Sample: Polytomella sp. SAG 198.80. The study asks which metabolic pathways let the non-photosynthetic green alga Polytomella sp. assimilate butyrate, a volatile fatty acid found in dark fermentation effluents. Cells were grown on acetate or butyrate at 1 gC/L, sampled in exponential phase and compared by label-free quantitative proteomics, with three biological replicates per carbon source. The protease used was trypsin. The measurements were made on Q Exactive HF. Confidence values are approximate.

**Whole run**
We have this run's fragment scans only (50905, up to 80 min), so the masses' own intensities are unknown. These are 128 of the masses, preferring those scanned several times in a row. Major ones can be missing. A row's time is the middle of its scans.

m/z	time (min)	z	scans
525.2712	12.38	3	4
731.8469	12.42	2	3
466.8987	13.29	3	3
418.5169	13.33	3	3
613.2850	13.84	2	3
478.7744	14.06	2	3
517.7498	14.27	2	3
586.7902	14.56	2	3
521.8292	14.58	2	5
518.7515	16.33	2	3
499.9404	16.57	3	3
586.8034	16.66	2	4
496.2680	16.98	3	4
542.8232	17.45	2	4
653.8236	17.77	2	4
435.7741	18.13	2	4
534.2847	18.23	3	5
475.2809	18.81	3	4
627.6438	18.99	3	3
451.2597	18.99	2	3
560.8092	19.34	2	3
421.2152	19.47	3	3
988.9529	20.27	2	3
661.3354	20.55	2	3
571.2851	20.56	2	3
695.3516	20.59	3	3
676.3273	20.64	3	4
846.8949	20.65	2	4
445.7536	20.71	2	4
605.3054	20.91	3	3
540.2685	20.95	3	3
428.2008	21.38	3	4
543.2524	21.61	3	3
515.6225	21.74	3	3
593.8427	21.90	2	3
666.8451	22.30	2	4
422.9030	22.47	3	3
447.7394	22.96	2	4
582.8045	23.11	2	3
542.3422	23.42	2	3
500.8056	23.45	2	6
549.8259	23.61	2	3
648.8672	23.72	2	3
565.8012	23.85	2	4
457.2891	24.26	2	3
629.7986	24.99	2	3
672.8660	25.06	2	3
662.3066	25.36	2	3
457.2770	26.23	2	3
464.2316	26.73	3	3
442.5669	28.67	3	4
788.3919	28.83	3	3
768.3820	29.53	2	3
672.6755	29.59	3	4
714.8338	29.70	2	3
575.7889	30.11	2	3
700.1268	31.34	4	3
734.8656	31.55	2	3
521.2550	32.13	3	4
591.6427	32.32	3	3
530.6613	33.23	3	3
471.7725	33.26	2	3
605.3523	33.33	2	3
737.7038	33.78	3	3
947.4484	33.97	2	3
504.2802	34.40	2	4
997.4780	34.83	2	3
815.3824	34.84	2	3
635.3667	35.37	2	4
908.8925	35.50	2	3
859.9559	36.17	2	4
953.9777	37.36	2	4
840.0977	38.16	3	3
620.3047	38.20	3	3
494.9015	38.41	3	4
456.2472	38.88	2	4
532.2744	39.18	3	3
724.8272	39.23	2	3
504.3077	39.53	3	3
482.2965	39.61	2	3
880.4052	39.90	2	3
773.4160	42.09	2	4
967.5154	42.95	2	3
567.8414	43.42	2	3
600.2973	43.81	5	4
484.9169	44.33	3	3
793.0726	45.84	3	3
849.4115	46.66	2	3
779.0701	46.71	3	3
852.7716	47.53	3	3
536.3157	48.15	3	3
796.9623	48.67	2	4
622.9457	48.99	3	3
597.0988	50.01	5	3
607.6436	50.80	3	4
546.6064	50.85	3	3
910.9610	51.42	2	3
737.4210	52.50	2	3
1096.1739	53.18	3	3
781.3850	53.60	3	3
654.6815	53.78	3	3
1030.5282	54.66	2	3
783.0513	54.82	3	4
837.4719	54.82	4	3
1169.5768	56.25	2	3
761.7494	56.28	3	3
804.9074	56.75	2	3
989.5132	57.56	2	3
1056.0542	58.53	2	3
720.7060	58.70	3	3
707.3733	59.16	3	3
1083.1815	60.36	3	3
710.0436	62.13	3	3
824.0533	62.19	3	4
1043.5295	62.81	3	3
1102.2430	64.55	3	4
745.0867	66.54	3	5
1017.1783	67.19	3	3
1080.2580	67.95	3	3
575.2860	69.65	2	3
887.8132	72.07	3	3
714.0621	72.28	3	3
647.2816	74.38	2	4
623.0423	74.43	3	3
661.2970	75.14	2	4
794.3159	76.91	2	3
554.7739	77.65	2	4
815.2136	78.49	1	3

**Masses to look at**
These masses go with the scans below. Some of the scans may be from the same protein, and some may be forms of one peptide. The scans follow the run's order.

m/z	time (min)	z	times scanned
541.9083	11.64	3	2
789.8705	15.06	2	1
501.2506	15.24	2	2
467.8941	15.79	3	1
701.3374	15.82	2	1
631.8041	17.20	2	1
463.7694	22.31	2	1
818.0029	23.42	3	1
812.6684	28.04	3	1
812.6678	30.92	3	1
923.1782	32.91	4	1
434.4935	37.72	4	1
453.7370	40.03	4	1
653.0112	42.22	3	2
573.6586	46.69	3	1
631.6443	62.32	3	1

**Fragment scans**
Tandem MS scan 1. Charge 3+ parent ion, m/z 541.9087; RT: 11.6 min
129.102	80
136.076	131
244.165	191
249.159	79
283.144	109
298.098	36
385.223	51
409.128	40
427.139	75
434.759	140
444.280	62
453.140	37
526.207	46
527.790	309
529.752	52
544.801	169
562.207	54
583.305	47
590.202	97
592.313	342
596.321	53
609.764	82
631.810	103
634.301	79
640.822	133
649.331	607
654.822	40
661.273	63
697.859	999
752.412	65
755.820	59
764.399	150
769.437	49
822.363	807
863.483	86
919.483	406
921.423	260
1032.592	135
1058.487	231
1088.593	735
Sequences that fit:
1) IYEC(cam)HVGMSSSEPK, 99%
What each peak is: 129.102 = y1-H2O | 136.076 = Y immonium | 244.165 = y2 | 249.159 = a2 | 409.128 = int. EC(cam)H-H2O | 427.139 = int. EC(cam)H | 453.140 = int. YEC(cam) | 526.207 = int. EC(cam)HV | 529.752 = y10(2+) | 590.202 = int. YEC(cam)H | 609.764 = y11(2+) | 634.301 = y6 | 755.820 = y13(2+) | 822.363 = y8 | 921.423 = y9 | 1058.487 = y10

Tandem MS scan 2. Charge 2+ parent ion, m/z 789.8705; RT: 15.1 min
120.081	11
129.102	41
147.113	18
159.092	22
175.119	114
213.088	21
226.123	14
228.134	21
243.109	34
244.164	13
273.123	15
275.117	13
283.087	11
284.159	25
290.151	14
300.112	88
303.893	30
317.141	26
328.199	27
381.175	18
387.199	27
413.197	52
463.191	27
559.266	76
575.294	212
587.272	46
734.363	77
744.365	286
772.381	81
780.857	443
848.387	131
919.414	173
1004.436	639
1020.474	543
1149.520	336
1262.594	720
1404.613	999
Sequences that fit:
1) C(cam)RLETASGEWVDR, 99%
What each peak is: 159.092 = W immonium | 175.119 = y1 | 273.123 = y2-NH3 | 290.151 = y2 | 300.112 = b2-NH3 | 317.141 = b2 | 381.175 = y6(2+) | 413.197 = b3-NH3 | 559.266 = b4 | 575.294 = y4 | 780.857 = p-H2O(2+) | 848.387 = y7 | 919.414 = y8 | 1004.436 = b9 | 1020.474 = y9 | 1149.520 = y10 | 1262.594 = y11 | 1404.613 = b12

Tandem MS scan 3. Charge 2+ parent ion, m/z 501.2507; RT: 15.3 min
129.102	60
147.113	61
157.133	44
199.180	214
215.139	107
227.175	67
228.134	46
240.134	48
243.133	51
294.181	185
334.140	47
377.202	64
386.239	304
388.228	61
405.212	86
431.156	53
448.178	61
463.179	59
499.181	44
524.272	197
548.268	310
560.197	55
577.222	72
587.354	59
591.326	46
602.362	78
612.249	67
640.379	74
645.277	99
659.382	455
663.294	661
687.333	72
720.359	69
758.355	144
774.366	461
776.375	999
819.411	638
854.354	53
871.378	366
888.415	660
Sequences that fit:
1) INSYTEFK, 99%
What each peak is: 129.102 = y1-H2O | 147.113 = y1 | 228.134 = b2 | 294.181 = y2 | 405.212 = y3-H2O | 524.272 = y4 | 687.333 = y5 | 774.366 = y6 | 871.378 = y7-NH3 | 888.415 = y7

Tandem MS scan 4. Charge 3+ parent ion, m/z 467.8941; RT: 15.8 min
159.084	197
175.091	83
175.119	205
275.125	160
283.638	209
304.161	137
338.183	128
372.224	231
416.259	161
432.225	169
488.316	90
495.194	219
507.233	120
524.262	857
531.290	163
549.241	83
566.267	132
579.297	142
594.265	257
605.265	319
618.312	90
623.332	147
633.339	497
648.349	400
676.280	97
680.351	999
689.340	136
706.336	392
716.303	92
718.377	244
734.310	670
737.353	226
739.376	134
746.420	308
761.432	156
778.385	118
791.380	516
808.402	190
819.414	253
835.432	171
Sequences that fit:
1) GEHNGVQGVWYR, 99%
What each peak is: 175.119 = y1 | 338.183 = y2 | 495.194 = b5 | 507.233 = y3-NH3 | 524.262 = y3 | 566.267 = a6 | 594.265 = b6 | 623.332 = y4 | 680.351 = y5 | 791.380 = y6-NH3 | 808.402 = y6

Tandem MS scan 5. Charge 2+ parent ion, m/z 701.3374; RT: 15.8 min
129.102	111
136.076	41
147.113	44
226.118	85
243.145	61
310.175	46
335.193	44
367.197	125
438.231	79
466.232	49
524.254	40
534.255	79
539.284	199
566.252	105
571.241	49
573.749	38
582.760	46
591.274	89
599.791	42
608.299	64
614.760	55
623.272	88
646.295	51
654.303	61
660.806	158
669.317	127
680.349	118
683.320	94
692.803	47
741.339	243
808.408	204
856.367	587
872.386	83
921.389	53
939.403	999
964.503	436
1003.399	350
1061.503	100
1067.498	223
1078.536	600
Same neutral mass as scan 4, at another charge and at about the same time. The peaks in common include scan 4's y3, y5 and y6.
Sequences that fit:
1) GEHNGVQGVWYR, 99%
What each peak is: 136.076 = Y immonium | 524.254 = y3 | 599.791 = y10-NH3(2+) | 608.299 = y10(2+) | 680.349 = y5 | 808.408 = y6 | 964.503 = y8 | 1061.503 = y9-NH3 | 1078.536 = y9

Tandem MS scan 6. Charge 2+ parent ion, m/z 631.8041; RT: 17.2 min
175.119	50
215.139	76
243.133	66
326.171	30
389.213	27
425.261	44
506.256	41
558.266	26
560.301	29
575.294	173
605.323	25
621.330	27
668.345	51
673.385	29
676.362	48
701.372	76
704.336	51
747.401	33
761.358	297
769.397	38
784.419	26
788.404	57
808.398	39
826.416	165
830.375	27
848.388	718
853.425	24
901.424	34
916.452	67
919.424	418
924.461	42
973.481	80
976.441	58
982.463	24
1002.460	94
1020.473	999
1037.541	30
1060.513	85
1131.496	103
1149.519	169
Against scan 2, this peptide measures about 316.13 Da lighter. Recurring here: that scan's y1, y4, y7, y8, y9 and y10. Moved by the same mass: scan 2's b4 to 243.133 (b2 here).
Sequences that fit:
1) LETASGEWVDR, 99%
What each peak is: 175.119 = y1 | 215.139 = a2 | 243.133 = b2 | 326.171 = b3-H2O | 389.213 = y3 | 558.266 = y4-NH3 | 575.294 = y4 | 704.336 = y5 | 761.358 = y6 | 830.375 = y7-H2O | 848.388 = y7 | 901.424 = y8-H2O | 919.424 = y8 | 1002.460 = y9-H2O | 1020.473 = y9 | 1131.496 = y10-H2O | 1149.519 = y10

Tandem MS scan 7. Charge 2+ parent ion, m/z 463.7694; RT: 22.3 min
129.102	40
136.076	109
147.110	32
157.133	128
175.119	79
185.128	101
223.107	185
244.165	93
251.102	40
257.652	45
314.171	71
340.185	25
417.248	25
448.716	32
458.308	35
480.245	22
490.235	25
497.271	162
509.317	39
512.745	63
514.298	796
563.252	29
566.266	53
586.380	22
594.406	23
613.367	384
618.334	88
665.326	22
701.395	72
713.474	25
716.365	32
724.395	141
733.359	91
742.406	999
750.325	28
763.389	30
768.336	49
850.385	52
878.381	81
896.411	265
Sequences that fit:
1) ALEVPLER, 99%
What each peak is: 157.133 = a2 | 175.119 = y1 | 185.128 = b2 | 257.652 = y4(2+) | 314.171 = b3 | 340.185 = int. PLE | 417.248 = y3 | 497.271 = y4-NH3 | 514.298 = y4 | 613.367 = y5 | 724.395 = y6-H2O | 742.406 = y6

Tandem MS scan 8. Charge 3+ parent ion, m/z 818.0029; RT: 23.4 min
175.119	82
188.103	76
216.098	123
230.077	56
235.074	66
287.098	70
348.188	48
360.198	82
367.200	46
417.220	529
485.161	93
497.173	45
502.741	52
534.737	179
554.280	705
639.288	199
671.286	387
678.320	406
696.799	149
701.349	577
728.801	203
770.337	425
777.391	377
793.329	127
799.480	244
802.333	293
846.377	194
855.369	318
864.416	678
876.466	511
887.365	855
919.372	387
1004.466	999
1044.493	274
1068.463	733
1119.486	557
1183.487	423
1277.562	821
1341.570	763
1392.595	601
Sequences that fit:
1) NTNDGISM(ox)FDGTDGM(ox)YFHGGQR, 99%
What each peak is: 175.119 = y1 | 188.103 = a2 | 216.098 = b2 | 230.077 = int. ND | 235.074 = int. SM(ox) | 287.098 = int. NDG | 360.198 = y3 | 417.220 = y4 | 485.161 = b5-NH3 | 497.173 = int. SM(ox)FD | 502.741 = y9-CH4SO(2+) | 534.737 = y9(2+) | 554.280 = y5 | 639.288 = y12-CH4SO(2+) | 671.286 = y12(2+) | 696.799 = y13-CH4SO(2+) | 701.349 = y6 | 728.801 = y13(2+) | 770.337 = y14-CH4SO(2+) | 793.329 = y14-H2O(2+) | 802.333 = y14(2+) | 864.416 = y7 | 887.365 = y16-CH4SO(2+) | 919.372 = y16(2+) | 1004.466 = y9-CH4SO | 1068.463 = y9 | 1183.487 = y10 | 1277.562 = y12-CH4SO | 1341.570 = y12 | 1392.595 = y13-CH4SO

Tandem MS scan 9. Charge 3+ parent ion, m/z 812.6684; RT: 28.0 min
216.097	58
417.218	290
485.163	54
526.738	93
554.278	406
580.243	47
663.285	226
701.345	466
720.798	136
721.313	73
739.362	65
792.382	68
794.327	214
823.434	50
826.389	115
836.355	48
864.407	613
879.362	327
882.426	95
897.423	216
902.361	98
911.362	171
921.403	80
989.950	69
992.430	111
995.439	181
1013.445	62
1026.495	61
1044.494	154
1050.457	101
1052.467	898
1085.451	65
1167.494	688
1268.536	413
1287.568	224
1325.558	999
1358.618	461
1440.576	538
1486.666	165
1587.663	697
Against scan 8, this peptide measures about 16.00 Da lighter. Recurring here: scan 8's b2, y4, y5, y6 and y7. Moved by the same mass, divided by the ion's charge: that scan's y9 to 1052.467, y9(2+) to 526.738, y10 to 1167.494, y12 to 1325.558, y12(2+) to 663.285.
Sequences that fit:
1) NTNDGISM(ox)FDGTDGMYFHGGQR, 99%
What each peak is: 216.097 = b2 | 417.218 = y4 | 485.163 = b5-NH3 | 526.738 = y9(2+) | 554.278 = y5 | 663.285 = y12(2+) | 701.345 = y6 | 720.798 = y13(2+) | 794.327 = y14(2+) | 864.407 = y7 | 879.362 = y16-CH4SO(2+) | 902.361 = y16-H2O(2+) | 911.362 = y16(2+) | 995.439 = y8 | 1052.467 = y9 | 1167.494 = y10 | 1268.536 = y11 | 1325.558 = y12 | 1440.576 = y13 | 1587.663 = y14

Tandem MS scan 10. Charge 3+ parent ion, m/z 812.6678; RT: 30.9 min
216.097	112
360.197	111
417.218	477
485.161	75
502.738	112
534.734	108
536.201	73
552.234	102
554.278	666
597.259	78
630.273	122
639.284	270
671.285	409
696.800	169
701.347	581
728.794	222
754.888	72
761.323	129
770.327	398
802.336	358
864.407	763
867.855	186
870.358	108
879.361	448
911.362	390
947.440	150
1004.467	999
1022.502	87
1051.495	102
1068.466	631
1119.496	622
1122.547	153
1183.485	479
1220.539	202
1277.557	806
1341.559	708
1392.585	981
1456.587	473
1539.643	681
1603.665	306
The same precursor as scan 9, but 3 min later. A modification may sit on another residue here, which would move the fragments between the two sites. Recurring here: that scan's b2, y4, y5, y6, y7 and y16(2+).
Sequences that fit:
1) NTNDGISMFDGTDGM(ox)YFHGGQR, 99%
What each peak is: 216.097 = b2 | 360.197 = y3 | 417.218 = y4 | 485.161 = b5-NH3 | 502.738 = y9-CH4SO(2+) | 534.734 = y9(2+) | 554.278 = y5 | 597.259 = b6-H2O | 639.284 = y12-CH4SO(2+) | 671.285 = y12(2+) | 696.800 = y13-CH4SO(2+) | 701.347 = y6 | 728.794 = y13(2+) | 770.327 = y14-CH4SO(2+) | 802.336 = y14(2+) | 864.407 = y7 | 867.855 = y15(2+) | 911.362 = y16(2+) | 947.440 = y8-CH4SO | 1004.467 = y9-CH4SO | 1068.466 = y9 | 1119.496 = y10-CH4SO | 1183.485 = y10 | 1220.539 = y11-CH4SO | 1277.557 = y12-CH4SO | 1341.559 = y12 | 1392.585 = y13-CH4SO | 1456.587 = y13 | 1603.665 = y14

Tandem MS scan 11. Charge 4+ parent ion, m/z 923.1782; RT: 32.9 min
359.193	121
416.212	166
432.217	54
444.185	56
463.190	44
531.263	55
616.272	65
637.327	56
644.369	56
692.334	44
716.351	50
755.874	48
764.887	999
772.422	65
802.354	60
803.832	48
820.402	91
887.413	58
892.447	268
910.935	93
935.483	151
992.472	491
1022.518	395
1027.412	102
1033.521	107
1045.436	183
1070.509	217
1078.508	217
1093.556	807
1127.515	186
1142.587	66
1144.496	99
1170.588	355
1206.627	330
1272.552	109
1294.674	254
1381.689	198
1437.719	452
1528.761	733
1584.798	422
Sequences that fit:
1) WATQEWNEVQYNGVYYEPPQKGEPGELHPDK isolated at M+1, 55%
2) WATQEWNEVQYN(deam)GVYYEPPQKGEPGELHPDK, 35%
What each peak is, assuming the first: 359.193 = y3 | 444.185 = int. QEW | 463.190 = int. QYNG | 616.272 = b5 | 637.327 = int. PPQKGE | 716.351 = y13(2+) | 755.874 = y14-H2O(2+) | 764.887 = y14(2+) | 802.354 = b6 | 820.402 = y15-H2O(2+) | 892.447 = y8 | 910.935 = y16(2+) | 992.472 = y17(2+) | 1027.412 = b8-H2O | 1045.436 = b8 | 1070.509 = y19(2+) | 1078.508 = y10 | 1127.515 = y20(2+) | 1144.496 = b9 | 1206.627 = y11 | 1272.552 = b10 | 1528.761 = y14

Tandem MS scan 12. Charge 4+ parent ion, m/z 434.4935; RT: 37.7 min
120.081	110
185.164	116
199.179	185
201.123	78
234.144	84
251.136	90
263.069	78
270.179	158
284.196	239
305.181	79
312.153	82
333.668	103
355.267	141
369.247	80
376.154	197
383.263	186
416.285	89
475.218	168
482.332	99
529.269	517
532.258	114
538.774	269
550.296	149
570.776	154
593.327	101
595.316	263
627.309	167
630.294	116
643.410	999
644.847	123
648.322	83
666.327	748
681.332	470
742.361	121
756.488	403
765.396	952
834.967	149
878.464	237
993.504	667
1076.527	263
Sequences that fit:
1) LGLVVLM(ox)DIVHSHASK, 99%
What each peak is: 234.144 = y2 | 263.069 = int. M(ox)D | 270.179 = int. GLV | 284.196 = b3 | 305.181 = y3 | 333.668 = y6(2+) | 355.267 = a4 | 369.247 = int. GLVV | 376.154 = int. LM(ox)D | 383.263 = b4 | 475.218 = int. VLM(ox)D | 482.332 = b5 | 529.269 = y5 | 538.774 = y10-CH4SO(2+) | 570.776 = y10(2+) | 595.316 = y11-CH4SO(2+) | 627.309 = y11(2+) | 648.322 = y6-H2O | 666.327 = y6 | 765.396 = y7 | 993.504 = y9

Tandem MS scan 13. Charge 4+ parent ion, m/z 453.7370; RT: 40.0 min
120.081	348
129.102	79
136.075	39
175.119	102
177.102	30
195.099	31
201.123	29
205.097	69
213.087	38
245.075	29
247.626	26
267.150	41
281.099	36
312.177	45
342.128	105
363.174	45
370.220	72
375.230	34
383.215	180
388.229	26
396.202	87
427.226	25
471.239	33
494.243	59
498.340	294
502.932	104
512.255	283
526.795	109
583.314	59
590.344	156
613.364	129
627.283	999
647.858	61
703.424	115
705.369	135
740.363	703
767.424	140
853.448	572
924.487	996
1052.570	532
Sequences that fit:
1) FGTPDELKALIDEAHR, 99%
What each peak is: 120.081 = F immonium | 175.119 = y1 | 177.102 = a2 | 205.097 = b2 | 213.087 = int. PD | 245.075 = int. DE | 247.626 = y4-H2O(2+) | 312.177 = y2 | 342.128 = int. PDE | 383.215 = y3 | 427.226 = y7(2+) | 471.239 = b9-H2O(2+) | 494.243 = y4-H2O | 502.932 = y13(3+) | 512.255 = y4 | 526.795 = y9(2+) | 627.283 = y5 | 647.858 = y11(2+) | 705.369 = y12(2+) | 740.363 = y6 | 853.448 = y7 | 924.487 = y8 | 1052.570 = y9

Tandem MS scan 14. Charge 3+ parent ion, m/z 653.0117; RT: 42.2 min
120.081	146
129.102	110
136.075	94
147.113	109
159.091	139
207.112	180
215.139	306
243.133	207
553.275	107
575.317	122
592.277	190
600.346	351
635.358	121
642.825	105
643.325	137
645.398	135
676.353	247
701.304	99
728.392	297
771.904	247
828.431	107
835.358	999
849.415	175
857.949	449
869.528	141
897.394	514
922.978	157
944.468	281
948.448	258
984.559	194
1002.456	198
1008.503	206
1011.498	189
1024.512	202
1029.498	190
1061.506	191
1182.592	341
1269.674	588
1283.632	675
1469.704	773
Sequences that fit:
1) LETASGEWVDRIPAWVK, 99%
What each peak is: 129.102 = y1-H2O | 147.113 = y1 | 159.091 = W immonium | 215.139 = a2 | 243.133 = b2 | 600.346 = y5 | 635.358 = y10(2+) | 728.392 = y12(2+) | 771.904 = y13(2+) | 857.949 = y15(2+) | 869.528 = y7 | 984.559 = y8
Likely also present: SFEEFKELIGGEGDLC(cam)K/3 at m/z 653.31, with 592.277 = y5 | 835.358 = y8 | 897.394 = b7 | 948.448 = y9

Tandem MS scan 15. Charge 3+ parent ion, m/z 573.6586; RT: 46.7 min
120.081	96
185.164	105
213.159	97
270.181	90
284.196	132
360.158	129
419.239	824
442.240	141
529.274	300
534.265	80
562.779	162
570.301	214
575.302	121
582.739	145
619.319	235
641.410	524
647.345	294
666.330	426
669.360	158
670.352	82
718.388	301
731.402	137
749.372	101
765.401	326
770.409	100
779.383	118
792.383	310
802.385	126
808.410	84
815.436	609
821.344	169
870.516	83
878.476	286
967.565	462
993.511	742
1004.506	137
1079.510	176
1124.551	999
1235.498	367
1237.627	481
Relative to scan 12, this peptide measures about 15.99 Da lighter. Recurring here: that scan's b3, y5, y6, y7 and y9. Moved by the same mass, divided by the ion's charge: scan 12's y10(2+) to 562.779, y11(2+) to 619.319.
Sequences that fit:
1) LGLVVLMDIVHSHASK, 99%
What each peak is: 185.164 = int. LV-CO | 213.159 = int. LV | 270.181 = int. GLV | 284.196 = b3 | 360.158 = int. LMD | 442.240 = y4 | 529.274 = y5 | 562.779 = y10(2+) | 619.319 = y11(2+) | 666.330 = y6 | 718.388 = y13(2+) | 765.401 = y7 | 878.476 = y8 | 993.511 = y9 | 1124.551 = y10 | 1237.627 = y11
Likely also present: QLFAQVTNPAIDPFR/3 at m/z 572.97, with 419.239 = y3 | 534.265 = y4 | 647.345 = y5 | 815.436 = y7

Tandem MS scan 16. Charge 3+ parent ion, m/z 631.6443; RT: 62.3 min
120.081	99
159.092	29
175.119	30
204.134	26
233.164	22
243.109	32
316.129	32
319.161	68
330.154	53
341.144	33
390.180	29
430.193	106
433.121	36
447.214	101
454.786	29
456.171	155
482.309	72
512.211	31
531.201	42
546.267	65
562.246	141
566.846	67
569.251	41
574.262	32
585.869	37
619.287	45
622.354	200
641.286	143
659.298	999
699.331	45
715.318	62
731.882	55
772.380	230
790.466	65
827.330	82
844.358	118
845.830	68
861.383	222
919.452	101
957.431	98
Sequences that fit:
1) NQFGVWELFLPDQN(deam)GK, 98%
What each peak is: 120.081 = F immonium | 159.092 = W immonium | 204.134 = y2 | 243.109 = b2 | 316.129 = int. WE | 319.161 = y3 | 330.154 = y6(2+) | 341.144 = int. PDQ | 390.180 = b3 | 430.193 = y4-NH3 | 447.214 = y4 | 456.171 = int. PDQN(deam) | 546.267 = b5 | 562.246 = y5 | 641.286 = y6-H2O | 659.298 = y6 | 715.318 = b6-NH3 | 772.380 = y7 | 844.358 = b7-NH3 | 861.383 = b7 | 919.452 = y8

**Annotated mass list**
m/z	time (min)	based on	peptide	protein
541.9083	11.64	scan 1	IYEC(cam)HVGMSSSEPK	1,4-alpha-glucan branching enzyme (A0A7S0YKA0)
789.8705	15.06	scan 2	C(cam)RLETASGEWVDR	1,4-alpha-glucan branching enzyme (A0A7S0YKA0)
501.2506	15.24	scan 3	INSYTEFK	1,4-alpha-glucan branching enzyme (A0A7S0YKA0)
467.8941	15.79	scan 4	GEHNGVQGVWYR	1,4-alpha-glucan branching enzyme (A0A7S0YKA0)
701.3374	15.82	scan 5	GEHNGVQGVWYR	1,4-alpha-glucan branching enzyme (A0A7S0YKA0)
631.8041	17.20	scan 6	LETASGEWVDR	1,4-alpha-glucan branching enzyme (A0A7S0YKA0)
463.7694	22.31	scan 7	ALEVPLER	1,4-alpha-glucan branching enzyme (A0A7S0YKA0)
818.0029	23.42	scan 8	NTNDGISM(ox)FDGTDGM(ox)YFHGGQR	1,4-alpha-glucan branching enzyme (A0A7S0YKA0)
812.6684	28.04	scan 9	NTNDGISM(ox)FDGTDGMYFHGGQR	1,4-alpha-glucan branching enzyme (A0A7S0YKA0)
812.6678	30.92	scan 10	NTNDGISMFDGTDGM(ox)YFHGGQR	1,4-alpha-glucan branching enzyme (A0A7S0YKA0)
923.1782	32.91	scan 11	WATQEWNEVQYNGVYYEPPQKGEPGELHPDK isolated at M+1 (uncertain)	1,4-alpha-glucan branching enzyme (A0A7S0YKA0)
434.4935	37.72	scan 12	LGLVVLM(ox)DIVHSHASK	1,4-alpha-glucan branching enzyme (A0A7S0YKA0)
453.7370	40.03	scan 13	FGTPDELKALIDEAHR	1,4-alpha-glucan branching enzyme (A0A7S0YKA0)
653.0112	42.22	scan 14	LETASGEWVDRIPAWVK	1,4-alpha-glucan branching enzyme (A0A7S0YKA0)
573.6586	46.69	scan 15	LGLVVLMDIVHSHASK	1,4-alpha-glucan branching enzyme (A0A7S0YKA0)
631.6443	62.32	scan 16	NQFGVWELFLPDQN(deam)GK	1,4-alpha-glucan branching enzyme (A0A7S0YKA0)

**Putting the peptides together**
- Scans 1, 2, 3, 4, 5, 6, 7, 8, 9, 10, 11, 12, 13, 14, 15 and 16: 12 peptides of 1,4-alpha-glucan branching enzyme (PPAR00522_LOCUS14959, A0A7S0YKA0, Polytomella parva). These scans cover residues 147-154, 236-247, 276-291, 302-351, 368-389 and 432-485 of its 911 residues.